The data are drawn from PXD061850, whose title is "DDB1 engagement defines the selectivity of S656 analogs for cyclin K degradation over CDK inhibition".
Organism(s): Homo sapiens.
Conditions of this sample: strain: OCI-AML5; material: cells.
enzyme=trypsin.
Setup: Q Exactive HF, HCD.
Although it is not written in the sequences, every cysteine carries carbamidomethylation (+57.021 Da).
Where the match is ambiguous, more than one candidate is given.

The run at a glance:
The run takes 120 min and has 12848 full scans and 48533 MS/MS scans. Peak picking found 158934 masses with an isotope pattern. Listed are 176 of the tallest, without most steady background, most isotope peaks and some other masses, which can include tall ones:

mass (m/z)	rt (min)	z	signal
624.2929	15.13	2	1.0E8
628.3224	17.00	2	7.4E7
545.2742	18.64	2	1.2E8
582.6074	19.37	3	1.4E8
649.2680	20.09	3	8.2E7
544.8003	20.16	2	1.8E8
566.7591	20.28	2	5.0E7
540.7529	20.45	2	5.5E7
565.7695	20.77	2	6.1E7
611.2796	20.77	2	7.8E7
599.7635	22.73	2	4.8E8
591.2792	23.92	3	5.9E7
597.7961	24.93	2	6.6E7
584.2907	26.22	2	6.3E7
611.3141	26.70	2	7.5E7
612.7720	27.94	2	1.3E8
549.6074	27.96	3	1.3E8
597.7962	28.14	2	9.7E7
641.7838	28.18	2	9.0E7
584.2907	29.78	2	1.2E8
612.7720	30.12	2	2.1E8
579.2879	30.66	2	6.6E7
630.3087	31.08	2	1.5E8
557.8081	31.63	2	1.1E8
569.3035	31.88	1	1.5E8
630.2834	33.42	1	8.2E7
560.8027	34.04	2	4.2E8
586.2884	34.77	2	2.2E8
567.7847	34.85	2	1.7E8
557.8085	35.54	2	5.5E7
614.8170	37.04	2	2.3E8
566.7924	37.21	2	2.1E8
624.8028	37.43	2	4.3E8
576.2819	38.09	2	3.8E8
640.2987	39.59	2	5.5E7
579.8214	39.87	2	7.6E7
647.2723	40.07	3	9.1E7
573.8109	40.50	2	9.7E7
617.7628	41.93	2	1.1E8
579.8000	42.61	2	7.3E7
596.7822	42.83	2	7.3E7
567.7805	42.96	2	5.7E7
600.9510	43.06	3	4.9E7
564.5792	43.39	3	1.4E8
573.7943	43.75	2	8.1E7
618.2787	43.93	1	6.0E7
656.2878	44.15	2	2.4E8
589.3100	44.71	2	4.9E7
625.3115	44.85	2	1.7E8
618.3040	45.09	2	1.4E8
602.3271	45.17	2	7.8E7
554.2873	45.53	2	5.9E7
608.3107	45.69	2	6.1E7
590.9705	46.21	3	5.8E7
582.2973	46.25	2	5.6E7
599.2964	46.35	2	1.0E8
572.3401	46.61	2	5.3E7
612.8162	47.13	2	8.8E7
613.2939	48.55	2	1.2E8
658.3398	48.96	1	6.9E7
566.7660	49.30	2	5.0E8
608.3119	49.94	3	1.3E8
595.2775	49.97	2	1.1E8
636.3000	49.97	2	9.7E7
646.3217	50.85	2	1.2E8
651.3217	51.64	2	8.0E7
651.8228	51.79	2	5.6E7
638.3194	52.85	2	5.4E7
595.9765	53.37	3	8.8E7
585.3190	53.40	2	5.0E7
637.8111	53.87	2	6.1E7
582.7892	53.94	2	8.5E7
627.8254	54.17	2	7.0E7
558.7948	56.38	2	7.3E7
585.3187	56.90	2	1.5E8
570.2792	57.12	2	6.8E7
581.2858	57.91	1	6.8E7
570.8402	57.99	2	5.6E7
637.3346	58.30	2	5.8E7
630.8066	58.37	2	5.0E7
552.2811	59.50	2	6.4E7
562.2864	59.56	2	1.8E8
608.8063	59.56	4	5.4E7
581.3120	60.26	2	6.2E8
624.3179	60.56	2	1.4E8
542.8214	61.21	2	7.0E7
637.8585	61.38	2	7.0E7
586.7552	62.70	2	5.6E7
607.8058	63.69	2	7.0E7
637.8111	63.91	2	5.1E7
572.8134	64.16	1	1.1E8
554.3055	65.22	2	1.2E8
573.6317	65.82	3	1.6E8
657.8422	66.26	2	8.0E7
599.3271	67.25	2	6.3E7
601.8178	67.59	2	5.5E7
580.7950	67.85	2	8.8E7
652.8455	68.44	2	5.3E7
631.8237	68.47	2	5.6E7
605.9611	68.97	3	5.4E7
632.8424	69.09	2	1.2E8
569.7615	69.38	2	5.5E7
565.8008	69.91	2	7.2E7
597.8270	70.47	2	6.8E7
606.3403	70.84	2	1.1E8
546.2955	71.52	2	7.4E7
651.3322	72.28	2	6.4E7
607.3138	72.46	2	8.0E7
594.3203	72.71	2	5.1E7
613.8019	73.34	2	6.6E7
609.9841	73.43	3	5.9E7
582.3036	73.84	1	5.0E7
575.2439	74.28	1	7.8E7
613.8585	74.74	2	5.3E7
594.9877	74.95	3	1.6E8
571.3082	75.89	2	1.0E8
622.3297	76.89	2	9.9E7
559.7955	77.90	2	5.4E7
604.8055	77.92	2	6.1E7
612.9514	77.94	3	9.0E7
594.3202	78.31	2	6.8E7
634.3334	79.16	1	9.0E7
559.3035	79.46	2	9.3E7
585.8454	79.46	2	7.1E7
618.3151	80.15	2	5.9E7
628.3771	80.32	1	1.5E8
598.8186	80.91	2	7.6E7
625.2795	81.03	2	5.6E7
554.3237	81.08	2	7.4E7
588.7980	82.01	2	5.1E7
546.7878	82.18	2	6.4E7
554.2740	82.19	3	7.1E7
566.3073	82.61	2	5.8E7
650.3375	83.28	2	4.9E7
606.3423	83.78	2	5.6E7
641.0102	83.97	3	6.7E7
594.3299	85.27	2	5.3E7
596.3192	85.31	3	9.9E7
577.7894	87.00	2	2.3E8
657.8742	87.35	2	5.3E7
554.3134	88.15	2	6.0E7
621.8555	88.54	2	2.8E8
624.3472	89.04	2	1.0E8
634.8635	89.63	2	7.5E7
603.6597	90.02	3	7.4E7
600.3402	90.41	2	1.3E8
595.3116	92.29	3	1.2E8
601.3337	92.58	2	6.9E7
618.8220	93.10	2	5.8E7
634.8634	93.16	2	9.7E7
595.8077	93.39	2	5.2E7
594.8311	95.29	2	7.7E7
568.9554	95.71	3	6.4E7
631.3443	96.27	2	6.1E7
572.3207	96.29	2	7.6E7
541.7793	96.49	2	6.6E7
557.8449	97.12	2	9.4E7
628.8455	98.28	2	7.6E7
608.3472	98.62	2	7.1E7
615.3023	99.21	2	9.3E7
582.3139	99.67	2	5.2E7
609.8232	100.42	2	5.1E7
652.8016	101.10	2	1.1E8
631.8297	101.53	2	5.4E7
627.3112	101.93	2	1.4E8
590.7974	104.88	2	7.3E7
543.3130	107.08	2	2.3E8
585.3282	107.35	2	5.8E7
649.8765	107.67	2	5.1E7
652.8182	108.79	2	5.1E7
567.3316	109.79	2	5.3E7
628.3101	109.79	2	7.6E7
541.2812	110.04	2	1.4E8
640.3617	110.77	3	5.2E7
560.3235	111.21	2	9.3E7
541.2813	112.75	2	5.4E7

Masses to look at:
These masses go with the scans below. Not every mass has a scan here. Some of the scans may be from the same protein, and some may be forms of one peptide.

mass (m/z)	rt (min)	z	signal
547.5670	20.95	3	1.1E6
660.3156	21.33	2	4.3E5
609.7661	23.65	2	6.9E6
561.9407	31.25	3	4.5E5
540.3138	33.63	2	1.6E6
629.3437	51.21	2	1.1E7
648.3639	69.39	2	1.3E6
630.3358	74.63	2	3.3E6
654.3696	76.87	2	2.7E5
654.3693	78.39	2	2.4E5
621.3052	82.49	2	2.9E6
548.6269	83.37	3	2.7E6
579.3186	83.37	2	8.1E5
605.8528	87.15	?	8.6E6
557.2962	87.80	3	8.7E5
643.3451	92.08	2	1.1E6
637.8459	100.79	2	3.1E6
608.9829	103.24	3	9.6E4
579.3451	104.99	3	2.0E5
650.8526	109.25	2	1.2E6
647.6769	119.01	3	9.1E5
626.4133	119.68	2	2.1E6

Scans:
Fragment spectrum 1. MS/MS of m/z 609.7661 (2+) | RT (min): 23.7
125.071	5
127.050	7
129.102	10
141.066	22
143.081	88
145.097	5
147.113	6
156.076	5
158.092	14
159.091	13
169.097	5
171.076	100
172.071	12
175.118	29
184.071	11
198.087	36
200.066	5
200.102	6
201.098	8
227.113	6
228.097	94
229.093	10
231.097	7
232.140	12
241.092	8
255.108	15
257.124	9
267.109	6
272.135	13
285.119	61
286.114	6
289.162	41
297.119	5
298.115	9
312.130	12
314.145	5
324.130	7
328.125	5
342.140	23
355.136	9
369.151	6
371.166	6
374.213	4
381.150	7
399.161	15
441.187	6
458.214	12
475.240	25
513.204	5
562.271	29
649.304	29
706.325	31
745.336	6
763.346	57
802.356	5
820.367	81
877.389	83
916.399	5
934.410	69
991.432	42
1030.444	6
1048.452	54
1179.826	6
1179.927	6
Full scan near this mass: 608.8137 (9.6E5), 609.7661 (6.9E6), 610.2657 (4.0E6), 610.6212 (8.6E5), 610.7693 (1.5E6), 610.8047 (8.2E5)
Annotation: y1 (175.118) | y2 (232.140) | y3 (289.162) | y4 (475.240) | y5 (562.271) | y6 (649.304) | y7 (706.325) | y8 (763.346) | y9 (820.367) | y10 (877.389) | y11 (934.410) | y12 (991.432) | y13 (1048.452) | b2 (171.076) | b3 (228.097) | b4 (285.119) | b5 (342.140) | b6 (399.161) | b8 (513.204) | y1-NH3 (158.092) | y3-NH3 (272.135) | y4-NH3 (458.214) | y8-H2O (745.336) | y9-H2O (802.356) | y11-H2O (916.399) | y13-H2O (1030.444) | b4-H2O (267.109) | b5-H2O (324.130) | b6-H2O (381.150) | a2 (143.081) | a3 (200.102) | a4 (257.124) | a5 (314.145) | a6 (371.166) | int(GGG) (172.071) | int(GGGG) (229.093) | immonium W (159.091)
Peptide: (+26)-SGGGGGGGGSSWGGR [probable, 90%]
Protein: Heterogeneous nuclear ribonucleoprotein A0 (HNRNPA0, Q13151)

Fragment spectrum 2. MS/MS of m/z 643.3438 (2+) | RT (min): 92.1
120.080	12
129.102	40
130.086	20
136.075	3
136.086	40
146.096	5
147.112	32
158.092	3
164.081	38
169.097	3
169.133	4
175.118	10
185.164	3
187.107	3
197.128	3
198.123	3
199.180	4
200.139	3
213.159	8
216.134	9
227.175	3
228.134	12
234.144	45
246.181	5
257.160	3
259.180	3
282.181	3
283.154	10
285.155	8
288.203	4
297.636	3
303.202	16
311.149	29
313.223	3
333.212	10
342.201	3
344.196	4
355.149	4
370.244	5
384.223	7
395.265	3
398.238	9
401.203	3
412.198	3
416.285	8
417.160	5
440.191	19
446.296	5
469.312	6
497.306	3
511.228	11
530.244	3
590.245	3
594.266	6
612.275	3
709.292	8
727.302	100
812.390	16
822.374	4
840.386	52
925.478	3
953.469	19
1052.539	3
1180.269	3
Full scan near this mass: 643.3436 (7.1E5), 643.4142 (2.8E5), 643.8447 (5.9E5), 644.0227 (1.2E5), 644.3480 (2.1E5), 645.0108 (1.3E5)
Annotation: y1 (147.112) | y2 (234.144) | y3 (333.212) | y4 (446.296) | b1 (164.081) | b2 (311.149) | b3 (440.191) | b4 (511.228) | b5 (612.275) | b6 (727.302) | b7 (840.386) | b8 (953.469) | b9 (1052.539) | y1-H2O (129.102) | y1-NH3 (130.086) | y2-H2O (216.134) | b5-H2O (594.266) | b5-H2O++ (297.636) | b6-H2O (709.292) | b6-H2O++ (355.149) | b7-H2O (822.374) | a1 (136.086) | a2 (283.154) | a3 (412.198) | a7 (812.390) | a8 (925.478) | int(VS-H2O) (169.097) | int(LV-CO) (185.164) | int(VS) (187.107) | int(IL-CO) (199.180) | int(LV) (213.159) | int(IL) (227.175) | int(DIL) (342.201) | int(ATDI) (401.203) | int(EATD) (417.160) | immonium F (120.080)
Peptide: (+26)-HFEATDILVSK [probable, 90%]
Protein: Eukaryotic translation initiation factor 5B (EIF5B, O60841)

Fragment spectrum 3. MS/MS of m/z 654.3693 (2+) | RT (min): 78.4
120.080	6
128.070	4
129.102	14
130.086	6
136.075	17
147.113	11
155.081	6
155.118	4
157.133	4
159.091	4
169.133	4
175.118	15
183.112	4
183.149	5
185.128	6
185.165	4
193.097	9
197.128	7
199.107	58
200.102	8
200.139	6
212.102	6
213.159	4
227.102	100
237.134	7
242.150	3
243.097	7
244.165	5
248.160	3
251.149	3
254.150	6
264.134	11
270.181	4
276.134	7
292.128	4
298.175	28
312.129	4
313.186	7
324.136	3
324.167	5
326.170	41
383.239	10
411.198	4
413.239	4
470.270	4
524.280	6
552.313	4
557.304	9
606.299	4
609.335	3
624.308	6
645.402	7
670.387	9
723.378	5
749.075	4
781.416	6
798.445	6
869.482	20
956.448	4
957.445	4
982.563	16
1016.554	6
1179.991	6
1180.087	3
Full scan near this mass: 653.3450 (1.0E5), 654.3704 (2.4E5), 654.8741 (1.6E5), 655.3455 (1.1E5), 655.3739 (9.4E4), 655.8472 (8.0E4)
Annotation: y1 (147.113) | y3 (383.239) | y4 (470.270) | y5 (557.304) | y6 (670.387) | y7 (798.445) | y8 (869.482) | y9 (982.563) | b2 (227.102) | b3 (326.170) | y1-H2O (129.102) | y1-NH3 (130.086) | y7-NH3 (781.416) | a1 (128.070) | a2 (199.107) | a3 (298.175) | int(IA-CO) (157.133) | int(IA) (185.128) | int(VI-CO) (185.165) | int(AQ) (200.102) | int(VI) (213.159) | int(HV) (237.134) | int(QI) (242.150) | int(SSH) (312.129) | int(IAQ) (313.186) | int(SHV) (324.167) | int(SSHV) (411.198)
Peptide: (+26)-EAVIAQISSHVK [probable, 90%]
Protein: Disintegrin and metalloproteinase domain-containing protein 10 (ADAM10, O14672)

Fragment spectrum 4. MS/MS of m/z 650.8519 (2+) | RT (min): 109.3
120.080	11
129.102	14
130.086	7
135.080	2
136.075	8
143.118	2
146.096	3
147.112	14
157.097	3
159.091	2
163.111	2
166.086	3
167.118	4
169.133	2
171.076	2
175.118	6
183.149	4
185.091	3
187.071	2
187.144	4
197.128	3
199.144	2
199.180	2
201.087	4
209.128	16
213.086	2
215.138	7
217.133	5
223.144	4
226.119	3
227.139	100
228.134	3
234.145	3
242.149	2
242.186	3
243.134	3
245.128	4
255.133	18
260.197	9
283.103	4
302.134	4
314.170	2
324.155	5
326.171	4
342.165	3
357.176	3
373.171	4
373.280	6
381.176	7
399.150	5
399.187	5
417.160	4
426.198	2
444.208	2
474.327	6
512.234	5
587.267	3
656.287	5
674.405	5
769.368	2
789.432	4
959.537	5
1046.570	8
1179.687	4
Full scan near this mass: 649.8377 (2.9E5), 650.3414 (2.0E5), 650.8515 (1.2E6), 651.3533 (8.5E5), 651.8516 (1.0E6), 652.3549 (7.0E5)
Annotation: y1 (147.112) | y2 (260.197) | y3 (373.280) | y4 (474.327) | y6 (674.405) | y7 (789.432) | y9 (959.537) | y10 (1046.570) | b2 (255.133) | b3 (342.165) | b4 (399.187) | y1-H2O (129.102) | y1-NH3 (130.086) | y2-H2O (242.186) | b3-H2O (324.155) | b4-H2O (381.176) | a2 (227.139) | a3 (314.170) | int(DA) (187.071) | int(TL-CO) (187.144) | int(TL-H2O) (197.128) | int(AE) (201.087) | int(TL) (215.138) | int(AET) (302.134) | int(GLDA) (357.176) | int(SGLD) (373.171) | int(DAET) (417.160)
Peptide: (+26)-DLSGLDAETLLK [probable, 85%]; else other [outside chance, 15%]
Protein: Tyrosine-protein phosphatase non-receptor type 6 (PTPN6, P29350)

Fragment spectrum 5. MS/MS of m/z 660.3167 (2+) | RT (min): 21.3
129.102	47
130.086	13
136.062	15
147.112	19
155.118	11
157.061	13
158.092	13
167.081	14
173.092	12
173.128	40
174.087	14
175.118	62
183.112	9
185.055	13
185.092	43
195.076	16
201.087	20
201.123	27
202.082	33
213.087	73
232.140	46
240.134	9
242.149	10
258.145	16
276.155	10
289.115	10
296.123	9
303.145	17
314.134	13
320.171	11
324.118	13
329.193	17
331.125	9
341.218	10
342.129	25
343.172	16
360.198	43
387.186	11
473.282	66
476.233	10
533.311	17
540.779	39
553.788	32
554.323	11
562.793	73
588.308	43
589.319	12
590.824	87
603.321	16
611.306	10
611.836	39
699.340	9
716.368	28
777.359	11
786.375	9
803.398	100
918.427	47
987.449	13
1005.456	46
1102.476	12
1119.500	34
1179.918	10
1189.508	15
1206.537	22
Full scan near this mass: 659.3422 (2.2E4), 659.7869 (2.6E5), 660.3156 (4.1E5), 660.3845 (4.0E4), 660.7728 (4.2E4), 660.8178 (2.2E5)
Annotation: y1 (175.118) | y2 (232.140) | y3 (360.198) | y4 (473.282) | y5 (588.308) | y6 (716.368) | y7 (803.398) | y8 (918.427) | y9 (1005.456) | y10 (1119.500) | y11 (1206.537) | b2 (201.123) | y1-NH3 (158.092) | y3-NH3 (343.172) | y6-NH3 (699.340) | y7-NH3 (786.375) | y9-H2O (987.449) | y10-NH3 (1102.476) | y11-NH3 (1189.508) | b2-H2O (183.112) | a2 (173.128) | int(SN-CO) (174.087) | int(SN) (202.082) | int(IQ) (242.149) | int(SNS) (289.115) | int(DSQ) (331.125)
Peptide: LSNSDSQDIQGR [probable, 90%]
Protein: TRAF-type zinc finger domain-containing protein 1 (TRAFD1, O14545)

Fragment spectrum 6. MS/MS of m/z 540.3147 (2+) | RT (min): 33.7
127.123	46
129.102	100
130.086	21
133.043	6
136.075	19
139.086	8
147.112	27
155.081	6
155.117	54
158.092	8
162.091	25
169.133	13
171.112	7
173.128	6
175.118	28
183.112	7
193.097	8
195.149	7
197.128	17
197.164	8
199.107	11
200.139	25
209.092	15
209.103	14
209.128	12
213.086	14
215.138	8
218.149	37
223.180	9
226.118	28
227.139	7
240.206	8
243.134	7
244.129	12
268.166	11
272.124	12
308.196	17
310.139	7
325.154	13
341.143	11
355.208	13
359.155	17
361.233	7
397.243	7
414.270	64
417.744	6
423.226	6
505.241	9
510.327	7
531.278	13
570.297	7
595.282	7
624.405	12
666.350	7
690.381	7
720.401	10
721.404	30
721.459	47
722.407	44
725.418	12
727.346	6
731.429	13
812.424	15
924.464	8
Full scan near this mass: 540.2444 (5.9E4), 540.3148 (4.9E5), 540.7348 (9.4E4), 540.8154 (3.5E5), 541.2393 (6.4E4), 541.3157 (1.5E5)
Annotation: y1 (147.112) | y2 (218.149) | y3 (355.208) | y5 (570.297) | y7 (812.424) | b1 (155.117) | b3 (397.243) | b4 (510.327) | b6 (725.418) | y1-H2O (129.102) | y1-NH3 (130.086) | y2-H2O (200.139) | y6-NH3 (666.350) | b7-NH3++ (423.226) | a1 (127.123) | a2 (240.206)
Peptide: (+26)-KIEISQHAK [probable, 85%]; else other [outside chance, 15%]
Protein: Large ribosomal subunit protein eL43 (RPL37A, P61513)

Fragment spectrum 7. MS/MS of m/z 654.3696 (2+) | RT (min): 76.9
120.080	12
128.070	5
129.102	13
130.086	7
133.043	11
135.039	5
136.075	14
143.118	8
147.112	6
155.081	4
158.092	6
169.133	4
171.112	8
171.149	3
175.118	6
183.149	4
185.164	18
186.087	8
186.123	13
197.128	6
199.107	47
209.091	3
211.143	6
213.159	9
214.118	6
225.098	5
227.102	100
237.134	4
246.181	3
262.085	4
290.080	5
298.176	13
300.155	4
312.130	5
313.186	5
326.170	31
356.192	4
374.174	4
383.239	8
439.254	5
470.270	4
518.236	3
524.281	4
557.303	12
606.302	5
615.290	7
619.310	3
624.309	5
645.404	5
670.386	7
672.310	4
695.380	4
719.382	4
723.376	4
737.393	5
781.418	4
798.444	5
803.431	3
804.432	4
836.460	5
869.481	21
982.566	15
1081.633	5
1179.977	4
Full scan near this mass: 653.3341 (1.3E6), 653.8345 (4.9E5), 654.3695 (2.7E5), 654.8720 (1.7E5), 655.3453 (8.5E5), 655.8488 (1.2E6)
Same precursor as scan 3, but 2 min earlier. Recurring here: that scan's y1, y3, y4, y5, y6, y7, y8 and y9.
Annotation: y1 (147.112) | y2 (246.181) | y3 (383.239) | y4 (470.270) | y5 (557.303) | y6 (670.386) | y7 (798.444) | y8 (869.481) | y9 (982.566) | y10 (1081.633) | b2 (227.102) | b3 (326.170) | b4 (439.254) | y1-H2O (129.102) | y1-NH3 (130.086) | y7-NH3 (781.418) | b2-H2O (209.091) | a1 (128.070) | a2 (199.107) | a3 (298.176) | int(AV-CO) (143.118) | int(AV) (171.112) | int(VI-CO) (185.164) | int(VI) (213.159) | int(SH) (225.098) | int(HV) (237.134) | int(SSH) (312.130) | int(IAQ) (313.186)
Peptide: (+26)-EAVIAQISSHVK [probable, 90%]
Protein: Disintegrin and metalloproteinase domain-containing protein 10 (ADAM10, O14672)

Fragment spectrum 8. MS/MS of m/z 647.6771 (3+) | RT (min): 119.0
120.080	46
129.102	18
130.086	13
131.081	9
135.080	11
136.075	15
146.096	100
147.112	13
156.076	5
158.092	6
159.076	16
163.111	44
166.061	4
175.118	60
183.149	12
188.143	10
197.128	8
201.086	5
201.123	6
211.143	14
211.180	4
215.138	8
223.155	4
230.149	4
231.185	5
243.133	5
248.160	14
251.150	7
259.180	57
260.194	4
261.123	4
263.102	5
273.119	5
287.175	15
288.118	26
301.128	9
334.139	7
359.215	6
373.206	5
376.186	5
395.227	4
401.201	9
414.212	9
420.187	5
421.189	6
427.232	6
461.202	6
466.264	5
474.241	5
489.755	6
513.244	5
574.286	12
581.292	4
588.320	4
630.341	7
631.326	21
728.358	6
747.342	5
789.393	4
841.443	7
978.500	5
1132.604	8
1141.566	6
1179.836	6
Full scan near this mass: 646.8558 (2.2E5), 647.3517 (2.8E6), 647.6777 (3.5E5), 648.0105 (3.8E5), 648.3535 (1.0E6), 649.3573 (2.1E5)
Annotation: y1 (147.112) | y2 (248.160) | y3 (395.227) | y4 (466.264) | y5 (581.292) | y6 (728.358) | y7 (841.443) | y8 (978.500) | y8++ (489.755) | y9 (1141.566) | b2 (287.175) | b5 (574.286) | y1-H2O (129.102) | y1-NH3 (130.086) | y2-H2O (230.149) | b4-H2O (427.232) | a2 (259.180) | int(SAE) (288.118) | int(FDA) (334.139) | int(LFD) (376.186) | int(SAEI) (401.201) | int(IYH) (414.212) | int(HLFD) (513.244) | immonium F (120.080) | immonium Y (136.075)
Peptide: (+26)-IFSAEIIYHLFDAFTK [probable, 85%]; else other [outside chance, 15%]
Protein: Eukaryotic translation initiation factor 5B (EIF5B, O60841)

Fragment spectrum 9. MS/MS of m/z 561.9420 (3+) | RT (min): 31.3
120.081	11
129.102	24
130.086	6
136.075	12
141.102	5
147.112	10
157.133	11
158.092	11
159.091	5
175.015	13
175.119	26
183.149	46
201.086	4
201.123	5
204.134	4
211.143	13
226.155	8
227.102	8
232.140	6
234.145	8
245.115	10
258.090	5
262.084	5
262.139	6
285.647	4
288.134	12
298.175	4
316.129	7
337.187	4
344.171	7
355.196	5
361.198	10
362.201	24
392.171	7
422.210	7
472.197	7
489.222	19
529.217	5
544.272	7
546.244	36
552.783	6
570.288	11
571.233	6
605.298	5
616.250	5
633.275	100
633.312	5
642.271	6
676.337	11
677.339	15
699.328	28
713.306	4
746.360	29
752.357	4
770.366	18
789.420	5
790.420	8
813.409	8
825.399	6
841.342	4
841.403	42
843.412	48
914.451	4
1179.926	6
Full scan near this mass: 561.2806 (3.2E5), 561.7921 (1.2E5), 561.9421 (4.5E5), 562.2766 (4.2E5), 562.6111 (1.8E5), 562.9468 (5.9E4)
Annotation: y1 (175.119) | y2 (232.140) | y3 (392.171) | y4 (489.222) | y4++ (245.115) | y5 (546.244) | y6 (633.275) | y7 (746.360) | y8 (843.412) | y8++ (422.210) | y9 (914.451) | b2 (226.155) | b3 (355.196) | b5 (570.288) | b5++ (285.647) | b6 (699.328) | b7 (770.366) | b8 (841.403) | y1-NH3 (158.092) | y4-NH3 (472.197) | y5-NH3 (529.217) | y6-NH3 (616.250) | y8-H2O (825.399) | b3-H2O (337.187) | b7-H2O (752.357) | a8 (813.409) | int(PL-CO) (183.149) | int(EA) (201.086) | int(LS) (201.123) | int(PL) (211.143) | int(PE) (227.102) | int(PC) (258.090) | int(PLS) (298.175) | int(PESQE) (571.233) | int(PESQEA) (642.271)
Peptide: KPESQEAAPLSGPCGR [secure, 99%]
Protein: Testisin (PRSS21, Q9Y6M0)

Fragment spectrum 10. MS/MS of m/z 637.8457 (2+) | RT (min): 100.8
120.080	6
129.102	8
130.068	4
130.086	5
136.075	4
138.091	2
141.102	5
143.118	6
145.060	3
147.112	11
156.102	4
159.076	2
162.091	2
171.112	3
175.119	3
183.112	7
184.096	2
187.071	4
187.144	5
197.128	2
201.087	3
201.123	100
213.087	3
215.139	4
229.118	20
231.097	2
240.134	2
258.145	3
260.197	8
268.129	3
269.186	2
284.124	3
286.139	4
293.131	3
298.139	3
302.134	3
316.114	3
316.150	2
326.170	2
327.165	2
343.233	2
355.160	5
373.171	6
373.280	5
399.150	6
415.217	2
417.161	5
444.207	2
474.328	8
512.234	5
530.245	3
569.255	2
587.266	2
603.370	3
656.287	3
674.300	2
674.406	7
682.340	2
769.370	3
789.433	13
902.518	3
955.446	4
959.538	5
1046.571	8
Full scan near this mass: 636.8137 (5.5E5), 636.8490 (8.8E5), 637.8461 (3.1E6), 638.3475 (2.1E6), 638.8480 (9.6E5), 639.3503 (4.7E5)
Against scan 4, this peptide measures about 26.01 Da lighter. The peaks in common include scan 4's y1, y2, y3, y4, y6, y7, y9 and y10. Moved by the same mass: that scan's b2 to 229.118, b3 to 316.150, b4 to 373.171.
Annotation: y1 (147.112) | y2 (260.197) | y3 (373.280) | y4 (474.328) | y5 (603.370) | y6 (674.406) | y7 (789.433) | y8 (902.518) | y9 (959.538) | y10 (1046.571) | b2 (229.118) | b3 (316.150) | b4 (373.171) | y1-H2O (129.102) | y1-NH3 (130.086) | b3-H2O (298.139) | b4-H2O (355.160) | a2 (201.123) | int(GL-CO) (143.118) | int(SG) (145.060) | int(DA-CO) (159.076) | int(GL) (171.112) | int(DA) (187.071) | int(TL-CO) (187.144) | int(TL-H2O) (197.128) | int(AE) (201.087) | int(ET-H2O) (213.087) | int(TL) (215.139) | int(ET) (231.097) | int(LSG-H2O) (240.134) | int(LSG) (258.145) | int(AET-H2O) (284.124) | int(GLD) (286.139) | int(AET) (302.134) | int(DAE) (316.114) | int(AETL) (415.217) | int(DAET) (417.161)
Peptide: DLSGLDAETLLK [secure, 99%]
Protein: Tyrosine-protein phosphatase non-receptor type 6 (PTPN6, P29350)

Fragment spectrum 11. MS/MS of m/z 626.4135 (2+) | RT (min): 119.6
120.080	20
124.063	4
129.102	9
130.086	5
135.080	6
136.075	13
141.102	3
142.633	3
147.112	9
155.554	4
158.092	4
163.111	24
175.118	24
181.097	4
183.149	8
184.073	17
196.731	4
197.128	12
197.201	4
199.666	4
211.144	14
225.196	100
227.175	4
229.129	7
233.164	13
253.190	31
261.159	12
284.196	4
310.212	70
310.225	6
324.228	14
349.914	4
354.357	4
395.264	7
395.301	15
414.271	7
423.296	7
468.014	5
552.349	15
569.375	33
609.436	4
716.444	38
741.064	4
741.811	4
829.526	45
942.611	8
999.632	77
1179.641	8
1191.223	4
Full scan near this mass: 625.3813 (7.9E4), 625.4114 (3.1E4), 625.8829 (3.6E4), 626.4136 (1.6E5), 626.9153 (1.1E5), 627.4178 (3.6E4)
Annotation: y1 (175.118) | y5 (569.375) | y6 (716.444) | y7 (829.526) | y8 (942.611) | y9 (999.632) | b2 (253.190) | b3 (310.212) | b4 (423.296) | y1-NH3 (158.092) | y2-NH3 (229.129) | y5-NH3 (552.349) | a2 (225.196) | a4 (395.301) | int(PL-CO) (183.149) | int(PL) (211.144) | int(LL) (227.175) | int(LF-CO) (233.164) | int(LF) (261.159) | int(LGL) (284.196) | int(PLL) (324.228) | int(PLLA) (395.264) | immonium F (120.080)
Peptide: (+26)-LLGLLFPLLAR [probable, 85%]; else other [outside chance, 15%]
Protein: Importin-4 (IPO4, Q8TEX9)

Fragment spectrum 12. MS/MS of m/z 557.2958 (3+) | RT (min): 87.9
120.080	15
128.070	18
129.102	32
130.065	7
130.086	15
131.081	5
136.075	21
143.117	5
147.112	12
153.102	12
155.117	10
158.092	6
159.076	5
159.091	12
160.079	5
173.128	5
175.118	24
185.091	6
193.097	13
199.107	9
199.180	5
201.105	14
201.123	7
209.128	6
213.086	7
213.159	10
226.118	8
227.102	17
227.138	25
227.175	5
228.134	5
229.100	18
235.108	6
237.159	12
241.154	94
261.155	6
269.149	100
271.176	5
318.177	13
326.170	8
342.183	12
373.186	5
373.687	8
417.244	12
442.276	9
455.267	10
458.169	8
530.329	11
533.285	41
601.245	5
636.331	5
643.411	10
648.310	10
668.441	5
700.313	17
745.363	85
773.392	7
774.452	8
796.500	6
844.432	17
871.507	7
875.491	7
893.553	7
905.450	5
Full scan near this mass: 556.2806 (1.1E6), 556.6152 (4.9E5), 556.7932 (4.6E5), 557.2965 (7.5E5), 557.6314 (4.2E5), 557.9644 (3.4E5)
Annotation: y1 (147.112) | y2 (261.155) | y2++ (131.081) | y3 (318.177) | y4 (417.244) | y4++ (209.128) | y5 (530.329) | y6 (643.411) | y7 (774.452) | y8 (871.507) | b6 (700.313) | y1-H2O (129.102) | y1-NH3 (130.086) | b2-NH3 (237.159)
Peptide: (+26)-VKDTDDVPMILVGNK [uncertain, 40%]; else other [uncertain, 60%]
Protein: Ras-related protein Rap-1b (RAP1B, P61224) (or a close relative), if the peptide is right

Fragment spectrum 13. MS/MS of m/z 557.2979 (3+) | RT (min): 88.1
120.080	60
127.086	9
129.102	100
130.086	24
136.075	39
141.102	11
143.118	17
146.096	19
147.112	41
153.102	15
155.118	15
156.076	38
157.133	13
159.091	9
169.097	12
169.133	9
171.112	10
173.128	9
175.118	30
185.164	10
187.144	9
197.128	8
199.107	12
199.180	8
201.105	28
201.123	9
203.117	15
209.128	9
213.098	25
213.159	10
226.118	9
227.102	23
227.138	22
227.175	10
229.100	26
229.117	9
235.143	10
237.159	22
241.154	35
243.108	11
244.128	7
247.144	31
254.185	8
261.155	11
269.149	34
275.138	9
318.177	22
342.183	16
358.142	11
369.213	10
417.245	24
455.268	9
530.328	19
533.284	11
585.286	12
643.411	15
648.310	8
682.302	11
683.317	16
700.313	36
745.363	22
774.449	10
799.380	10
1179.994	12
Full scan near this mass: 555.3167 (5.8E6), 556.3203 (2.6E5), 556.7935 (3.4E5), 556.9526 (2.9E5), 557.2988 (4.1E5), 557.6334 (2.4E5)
Annotation: y1 (147.112) | y2 (261.155) | y3 (318.177) | y4 (417.245) | y4++ (209.128) | y5 (530.328) | y6 (643.411) | y7 (774.449) | b2 (254.185) | b3 (369.213) | b5 (585.286) | b6 (700.313) | b7 (799.380) | y1-H2O (129.102) | y1-NH3 (130.086) | y2-NH3 (244.128) | b2-NH3 (237.159) | b6-H2O (682.302) | int(PMI) (342.183) | int(PMIL) (455.268)
Peptide: (+26)-VKDTDDVPMILVGNK [probable, 90%]
Protein: Ras-related protein Rap-1b (RAP1B, P61224) (or a close relative)

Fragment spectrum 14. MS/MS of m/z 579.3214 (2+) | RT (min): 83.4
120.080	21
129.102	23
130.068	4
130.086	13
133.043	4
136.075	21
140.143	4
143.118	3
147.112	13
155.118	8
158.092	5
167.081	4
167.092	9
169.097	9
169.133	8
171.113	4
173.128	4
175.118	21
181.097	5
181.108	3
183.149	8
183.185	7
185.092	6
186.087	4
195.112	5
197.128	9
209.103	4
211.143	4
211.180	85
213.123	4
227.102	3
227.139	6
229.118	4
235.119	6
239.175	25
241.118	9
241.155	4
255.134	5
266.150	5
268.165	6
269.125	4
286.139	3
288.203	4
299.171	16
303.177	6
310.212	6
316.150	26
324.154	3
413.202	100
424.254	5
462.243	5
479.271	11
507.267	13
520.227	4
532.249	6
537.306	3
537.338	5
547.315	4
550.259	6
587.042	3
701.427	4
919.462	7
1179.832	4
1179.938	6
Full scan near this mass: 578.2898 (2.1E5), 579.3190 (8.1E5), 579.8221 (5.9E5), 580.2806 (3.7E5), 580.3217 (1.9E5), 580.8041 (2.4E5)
Annotation: y3 (316.150) | y4 (413.202) | y5 (550.259) | y9 (919.462) | b2 (239.175) | b3 (310.212) | b4 (424.254) | b5 (537.338) | y5-H2O (532.249) | a2 (211.180) | int(AN-CO) (158.092) | int(PA) (169.097) | int(AH-CO) (181.108) | int(AN) (186.087) | int(PP) (195.112) | int(AH) (209.103) | int(HP) (235.119) | int(PPA) (266.150) | int(LAN) (299.171)
Peptide: (+26)-VLANLAHPPAE [probable, 90%]
Protein: Protein-tyrosine kinase 2-beta (PTK2B, Q14289)

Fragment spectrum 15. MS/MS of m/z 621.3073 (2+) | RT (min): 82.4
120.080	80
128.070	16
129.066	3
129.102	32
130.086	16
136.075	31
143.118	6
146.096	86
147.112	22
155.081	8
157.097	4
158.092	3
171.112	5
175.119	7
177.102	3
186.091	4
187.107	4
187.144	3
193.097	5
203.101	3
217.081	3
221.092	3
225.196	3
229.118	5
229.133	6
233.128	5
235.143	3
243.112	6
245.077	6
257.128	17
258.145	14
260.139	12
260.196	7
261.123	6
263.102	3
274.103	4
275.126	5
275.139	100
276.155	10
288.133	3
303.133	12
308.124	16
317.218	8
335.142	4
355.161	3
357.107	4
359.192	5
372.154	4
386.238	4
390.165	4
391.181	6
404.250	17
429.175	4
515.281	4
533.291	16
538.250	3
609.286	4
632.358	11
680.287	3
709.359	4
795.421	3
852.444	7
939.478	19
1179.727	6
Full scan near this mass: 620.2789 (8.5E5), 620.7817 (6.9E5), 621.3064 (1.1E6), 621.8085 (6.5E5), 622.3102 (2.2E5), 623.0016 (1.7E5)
Annotation: y1 (147.112) | y2 (260.196) | y3 (317.218) | y4 (404.250) | y5 (533.291) | y6 (632.358) | y7 (795.421) | y8 (852.444) | y9 (939.478) | b2 (303.133) | b3 (390.165) | y1-H2O (129.102) | y1-NH3 (130.086) | y4-H2O (386.238) | y5-H2O (515.281) | y5-H2O++ (258.145) | b3-H2O (372.154) | b4-H2O (429.175) | a1 (128.070) | a2 (275.139) | int(GL-CO) (143.118) | int(GL) (171.112) | int(GY-CO) (193.097) | int(ES) (217.081) | int(GY) (221.092) | int(VE) (229.118) | int(ESG) (274.103) | int(SGY) (308.124) | immonium F (120.080) | immonium Y (136.075)
Peptide: (+26)-EFSGYVESGLK [probable, 85%]; else other [outside chance, 15%]
Protein: Annexin A7 (ANXA7, P20073)

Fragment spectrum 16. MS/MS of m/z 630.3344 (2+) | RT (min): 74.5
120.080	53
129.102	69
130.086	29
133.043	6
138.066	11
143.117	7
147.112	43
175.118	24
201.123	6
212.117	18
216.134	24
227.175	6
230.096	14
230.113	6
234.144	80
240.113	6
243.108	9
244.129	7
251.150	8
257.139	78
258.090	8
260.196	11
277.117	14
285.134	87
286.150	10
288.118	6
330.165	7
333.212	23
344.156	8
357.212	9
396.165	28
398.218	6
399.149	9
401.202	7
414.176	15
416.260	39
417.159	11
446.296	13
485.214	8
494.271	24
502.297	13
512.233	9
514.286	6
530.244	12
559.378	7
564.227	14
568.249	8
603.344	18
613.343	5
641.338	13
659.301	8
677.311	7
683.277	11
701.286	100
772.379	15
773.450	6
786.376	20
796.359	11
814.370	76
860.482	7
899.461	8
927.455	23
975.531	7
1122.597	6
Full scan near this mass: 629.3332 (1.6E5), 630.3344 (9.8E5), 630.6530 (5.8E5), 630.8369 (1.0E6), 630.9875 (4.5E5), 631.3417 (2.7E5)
Against scan 2, the neutral mass is about 26.02 Da lighter. Shared peaks include scan 2's y1, y2, y3 and y4. Moved by the same mass: scan 2's b2 to 285.134, b3 to 414.176, b4 to 485.214, b6 to 701.286, b7 to 814.370.
Annotation: y1 (147.112) | y2 (234.144) | y3 (333.212) | y4 (446.296) | y5 (559.378) | y9 (975.531) | y10 (1122.597) | b2 (285.134) | b3 (414.176) | b4 (485.214) | b6 (701.286) | b7 (814.370) | b8 (927.455) | y1-H2O (129.102) | y1-NH3 (130.086) | y2-H2O (216.134) | b3-H2O (396.165) | b5-H2O (568.249) | b6-H2O (683.277) | b7-H2O (796.359) | a2 (257.139) | a7 (786.376) | a8 (899.461) | int(IL) (227.175) | int(FE) (277.117) | int(ATD) (288.118) | int(TDI) (330.165) | int(ATDI) (401.202) | int(EATD) (417.159) | immonium F (120.080)
Peptide: HFEATDILVSK [secure, 99%]
Protein: Eukaryotic translation initiation factor 5B (EIF5B, O60841)

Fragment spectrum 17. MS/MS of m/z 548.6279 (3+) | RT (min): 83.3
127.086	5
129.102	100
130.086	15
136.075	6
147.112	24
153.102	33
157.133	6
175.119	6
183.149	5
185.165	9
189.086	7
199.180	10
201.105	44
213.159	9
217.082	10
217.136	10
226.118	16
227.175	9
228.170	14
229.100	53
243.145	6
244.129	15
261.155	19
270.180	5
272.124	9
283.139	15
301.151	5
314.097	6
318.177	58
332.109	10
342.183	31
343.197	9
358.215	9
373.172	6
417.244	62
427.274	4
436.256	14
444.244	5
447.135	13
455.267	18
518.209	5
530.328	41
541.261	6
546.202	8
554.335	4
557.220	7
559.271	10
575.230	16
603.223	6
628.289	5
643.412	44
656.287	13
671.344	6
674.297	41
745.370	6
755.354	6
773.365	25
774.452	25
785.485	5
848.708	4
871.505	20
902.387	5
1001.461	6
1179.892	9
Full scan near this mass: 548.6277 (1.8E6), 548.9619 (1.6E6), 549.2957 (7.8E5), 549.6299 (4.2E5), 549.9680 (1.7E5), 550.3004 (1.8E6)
Relative to scan 13, this peptide measures about 26.01 Da lighter. Shared peaks include scan 13's y1, y2, y3, y4, y5, y6 and y7. Shifted by that mass: that scan's b2 to 228.170, b3 to 343.197, b5 to 559.271, b6 to 674.297, b7 to 773.365.
Annotation: y1 (147.112) | y2 (261.155) | y3 (318.177) | y4 (417.244) | y5 (530.328) | y6 (643.412) | y7 (774.452) | y8 (871.505) | y8++ (436.256) | b2 (228.170) | b3 (343.197) | b4 (444.244) | b5 (559.271) | b6 (674.297) | b7 (773.365) | b9 (1001.461) | y1-H2O (129.102) | y1-NH3 (130.086) | y2-H2O (243.145) | y2-NH3 (244.129) | y3-NH3 (301.151) | b5-H2O (541.261) | b6-H2O (656.287) | b7-H2O (755.354) | a7 (745.370) | int(LV-CO) (185.165) | int(DT-CO) (189.086) | int(IL-CO) (199.180) | int(PM-CO) (201.105) | int(LV) (213.159) | int(DT) (217.082) | int(IL) (227.175) | int(PM) (229.100) | int(LVG) (270.180) | int(DTD-H2O) (314.097) | int(DTD) (332.109) | int(PMI) (342.183) | int(MIL) (358.215) | int(DTDD) (447.135) | int(PMIL) (455.267) | int(PMILV) (554.335)
Peptide: VKDTDDVPMILVGNK [secure, 99%]
Protein: Ras-related protein Rap-1b (RAP1B, P61224) (or a close relative)

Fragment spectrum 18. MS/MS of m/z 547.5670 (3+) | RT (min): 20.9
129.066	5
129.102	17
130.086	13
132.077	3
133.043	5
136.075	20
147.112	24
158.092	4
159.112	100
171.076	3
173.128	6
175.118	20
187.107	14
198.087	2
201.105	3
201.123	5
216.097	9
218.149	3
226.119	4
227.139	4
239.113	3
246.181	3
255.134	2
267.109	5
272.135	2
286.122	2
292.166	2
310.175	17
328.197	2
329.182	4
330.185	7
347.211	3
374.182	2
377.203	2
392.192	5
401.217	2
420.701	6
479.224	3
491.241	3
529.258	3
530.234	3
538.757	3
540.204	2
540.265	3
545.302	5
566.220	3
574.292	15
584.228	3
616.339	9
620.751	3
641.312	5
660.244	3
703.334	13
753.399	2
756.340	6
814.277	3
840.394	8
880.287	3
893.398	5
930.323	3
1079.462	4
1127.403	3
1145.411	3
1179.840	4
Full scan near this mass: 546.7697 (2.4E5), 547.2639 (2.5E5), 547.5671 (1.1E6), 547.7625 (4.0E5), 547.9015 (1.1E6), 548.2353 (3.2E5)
Annotation: y1 (147.112) | y2 (310.175) | y4 (540.265) | y5 (641.312) | y6 (756.340) | y7 (893.398) | y9 (1079.462) | b2 (187.107) | y1-H2O (129.102) | y1-NH3 (130.086) | y2-H2O (292.166) | a2 (159.112) | int(VT-CO) (173.128) | int(TN-H2O) (198.087) | int(VT) (201.123) | int(TN) (216.097) | int(EH-CO) (239.113) | int(EH) (267.109) | immonium C(cam) (133.043) | immonium Y (136.075)
Peptide: SVTNCGEHDTTEYK [secure, 99%]
Protein: Tyrosine-protein phosphatase non-receptor type 6 (PTPN6, P29350)

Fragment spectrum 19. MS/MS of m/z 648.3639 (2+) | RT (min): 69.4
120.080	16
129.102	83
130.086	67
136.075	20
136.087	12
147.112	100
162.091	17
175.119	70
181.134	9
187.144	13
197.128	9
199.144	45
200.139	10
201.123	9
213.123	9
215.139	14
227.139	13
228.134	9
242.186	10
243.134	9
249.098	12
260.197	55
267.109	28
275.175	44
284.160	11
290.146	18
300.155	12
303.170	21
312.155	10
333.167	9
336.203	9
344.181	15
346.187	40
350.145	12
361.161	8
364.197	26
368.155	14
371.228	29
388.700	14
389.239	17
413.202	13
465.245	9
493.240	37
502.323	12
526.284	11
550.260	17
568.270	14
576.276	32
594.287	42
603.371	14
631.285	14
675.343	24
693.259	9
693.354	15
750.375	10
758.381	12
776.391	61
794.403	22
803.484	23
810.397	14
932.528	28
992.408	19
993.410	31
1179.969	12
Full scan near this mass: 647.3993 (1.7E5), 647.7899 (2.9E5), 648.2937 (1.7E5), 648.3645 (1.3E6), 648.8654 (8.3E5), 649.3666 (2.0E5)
Annotation: y1 (147.112) | y2 (260.197) | y3 (389.239) | y4 (502.323) | y5 (603.371) | y7 (803.484) | y8 (932.528) | b2 (227.139) | b3 (364.197) | b4 (493.240) | b5 (594.287) | b6 (693.354) | b7 (794.403) | y1-H2O (129.102) | y1-NH3 (130.086) | y2-H2O (242.186) | y3-H2O (371.228) | b3-H2O (346.187) | b5-H2O (576.276) | b6-H2O (675.343) | b7-H2O (776.391) | b7-H2O++ (388.700) | a2 (199.144) | a3 (336.203) | a4 (465.245) | int(TI-CO) (187.144) | int(TI-H2O) (197.128) | int(TV) (201.123) | int(TI) (215.139) | int(IE) (243.134) | int(HE-H2O) (249.098) | int(HE) (267.109) | int(TIE) (344.181) | int(HET-H2O) (350.145) | int(HET) (368.155)
Peptide: (+26)-LSHETVTIELK [probable, 90%]
Protein: Small nuclear ribonucleoprotein Sm D1 (SNRPD1, P62314)

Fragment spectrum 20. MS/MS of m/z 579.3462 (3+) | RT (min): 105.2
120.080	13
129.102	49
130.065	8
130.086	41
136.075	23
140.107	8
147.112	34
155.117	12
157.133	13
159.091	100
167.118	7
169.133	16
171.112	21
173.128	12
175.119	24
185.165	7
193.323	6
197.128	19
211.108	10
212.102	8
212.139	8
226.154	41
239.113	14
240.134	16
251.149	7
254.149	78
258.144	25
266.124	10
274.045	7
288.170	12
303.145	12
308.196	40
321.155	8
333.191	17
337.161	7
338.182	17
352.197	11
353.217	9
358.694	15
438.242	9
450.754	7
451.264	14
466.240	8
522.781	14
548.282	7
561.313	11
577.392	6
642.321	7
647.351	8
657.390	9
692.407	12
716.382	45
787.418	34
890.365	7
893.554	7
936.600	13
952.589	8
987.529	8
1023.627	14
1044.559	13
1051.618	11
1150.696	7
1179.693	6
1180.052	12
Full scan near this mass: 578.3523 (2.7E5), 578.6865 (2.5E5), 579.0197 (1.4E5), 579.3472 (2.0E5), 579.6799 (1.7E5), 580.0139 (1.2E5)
Annotation: y1 (147.112) | y2 (333.191) | y5 (548.282) | y6 (647.351) | y13++ (692.407) | b1 (140.107) | b2 (254.149) | b3 (353.217) | y1-H2O (129.102) | y1-NH3 (130.086) | a2 (226.154) | immonium W (159.091)
Peptide: (+26)-LNVAIVRPSIVGASWK [uncertain, 40%]; else other [uncertain, 60%]
Protein: Fatty acyl-CoA reductase 1 (FAR1, Q8WVX9), if the peptide is right

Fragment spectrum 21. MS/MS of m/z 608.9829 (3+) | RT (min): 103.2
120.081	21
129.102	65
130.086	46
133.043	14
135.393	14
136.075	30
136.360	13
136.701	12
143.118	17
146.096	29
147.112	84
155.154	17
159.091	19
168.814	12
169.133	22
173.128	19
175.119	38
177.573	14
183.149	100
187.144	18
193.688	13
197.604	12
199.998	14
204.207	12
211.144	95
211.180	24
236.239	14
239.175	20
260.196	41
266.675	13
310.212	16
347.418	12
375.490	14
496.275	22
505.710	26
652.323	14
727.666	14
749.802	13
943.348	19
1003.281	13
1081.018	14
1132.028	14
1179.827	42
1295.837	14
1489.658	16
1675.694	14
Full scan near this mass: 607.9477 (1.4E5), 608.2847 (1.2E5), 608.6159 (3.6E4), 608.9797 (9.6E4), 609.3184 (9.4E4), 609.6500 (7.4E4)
Annotation: y1 (147.112) | y2 (260.196) | y3++ (187.144) | b2 (211.144) | b3 (310.212) | b8++ (505.710) | y1-H2O (129.102) | y1-NH3 (130.086) | a2 (183.149) | immonium C(cam) (133.043)
Peptide: (+26)-LAVCQHCDLELSILK [uncertain, 40%]; else other [uncertain, 60%]
Protein: TRAF-type zinc finger domain-containing protein 1 (TRAFD1, O14545), if the peptide is right

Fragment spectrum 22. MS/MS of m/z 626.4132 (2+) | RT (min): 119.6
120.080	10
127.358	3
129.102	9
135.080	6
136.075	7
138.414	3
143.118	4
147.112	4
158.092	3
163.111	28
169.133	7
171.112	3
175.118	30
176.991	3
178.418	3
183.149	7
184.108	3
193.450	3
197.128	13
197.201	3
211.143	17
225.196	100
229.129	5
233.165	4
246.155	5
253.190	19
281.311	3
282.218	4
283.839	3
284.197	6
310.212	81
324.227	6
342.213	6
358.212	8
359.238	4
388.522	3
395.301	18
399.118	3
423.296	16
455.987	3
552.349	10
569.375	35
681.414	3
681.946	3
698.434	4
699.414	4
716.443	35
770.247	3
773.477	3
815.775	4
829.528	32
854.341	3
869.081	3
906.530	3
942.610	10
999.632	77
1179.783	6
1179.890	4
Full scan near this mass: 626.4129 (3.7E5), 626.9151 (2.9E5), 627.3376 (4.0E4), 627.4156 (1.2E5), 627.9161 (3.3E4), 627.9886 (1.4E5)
The same precursor as scan 11 and at about the same time. Shared peaks include scan 11's b3, b4, y1, y5, y6, y7, y8 and y9.
Annotation: y1 (175.118) | y2 (246.155) | y3 (359.238) | y5 (569.375) | y6 (716.443) | y7 (829.528) | y8 (942.610) | y9 (999.632) | b2 (253.190) | b3 (310.212) | b4 (423.296) | y1-NH3 (158.092) | y2-NH3 (229.129) | y3-NH3 (342.213) | y5-NH3 (552.349) | y6-NH3 (699.414) | a2 (225.196) | a3 (282.218) | a4 (395.301) | int(LG-CO) (143.118) | int(LG) (171.112) | int(PL-CO) (183.149) | int(PL) (211.143) | int(LGL) (284.197) | int(PLL) (324.227) | int(LFP) (358.212) | immonium F (120.080)
Peptide: (+26)-LLGLLFPLLAR [probable, 90%]
Protein: Importin-4 (IPO4, Q8TEX9)

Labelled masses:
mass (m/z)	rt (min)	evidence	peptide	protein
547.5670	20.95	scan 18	SVTNCGEHDTTEYK	PTPN6
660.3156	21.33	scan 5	LSNSDSQDIQGR	TRAFD1
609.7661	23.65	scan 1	(+26)-SGGGGGGGGSSWGGR	HNRNPA0
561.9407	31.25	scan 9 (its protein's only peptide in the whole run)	KPESQEAAPLSGPCGR	PRSS21 (rests on one peptide)
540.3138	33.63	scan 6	(+26)-KIEISQHAK	RPL37A
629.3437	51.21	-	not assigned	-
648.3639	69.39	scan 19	(+26)-LSHETVTIELK	SNRPD1
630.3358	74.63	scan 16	HFEATDILVSK	EIF5B
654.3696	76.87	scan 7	(+26)-EAVIAQISSHVK	ADAM10
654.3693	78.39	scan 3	(+26)-EAVIAQISSHVK	ADAM10
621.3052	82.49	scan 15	(+26)-EFSGYVESGLK	ANXA7
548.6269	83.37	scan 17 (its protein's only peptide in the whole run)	VKDTDDVPMILVGNK	RAP1B (or a close relative) (rests on one peptide)
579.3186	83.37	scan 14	(+26)-VLANLAHPPAE	PTK2B
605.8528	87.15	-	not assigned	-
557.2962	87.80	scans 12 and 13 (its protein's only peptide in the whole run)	(+26)-VKDTDDVPMILVGNK	RAP1B (or a close relative) (rests on one peptide)
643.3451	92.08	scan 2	(+26)-HFEATDILVSK	EIF5B
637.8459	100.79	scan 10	DLSGLDAETLLK	PTPN6
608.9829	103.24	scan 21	(+26)-LAVCQHCDLELSILK (only a guess)	TRAFD1, if the peptide is right
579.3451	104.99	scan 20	(+26)-LNVAIVRPSIVGASWK (only a guess)	FAR1, if the peptide is right
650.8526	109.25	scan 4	(+26)-DLSGLDAETLLK	PTPN6
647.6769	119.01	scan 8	(+26)-IFSAEIIYHLFDAFTK	EIF5B
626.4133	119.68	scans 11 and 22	(+26)-LLGLLFPLLAR	IPO4

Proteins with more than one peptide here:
- Scans 2, 8 and 16: 2 peptides of Eukaryotic translation initiation factor 5B (EIF5B, O60841). These scans cover residues 1056-1071 and 1175-1185 of its 1220 residues.
- Scans 4, 10 and 18: 2 peptides of Tyrosine-protein phosphatase non-receptor type 6 (PTPN6, P29350). These scans cover residues 8-19 and 378-391 of its 595 residues.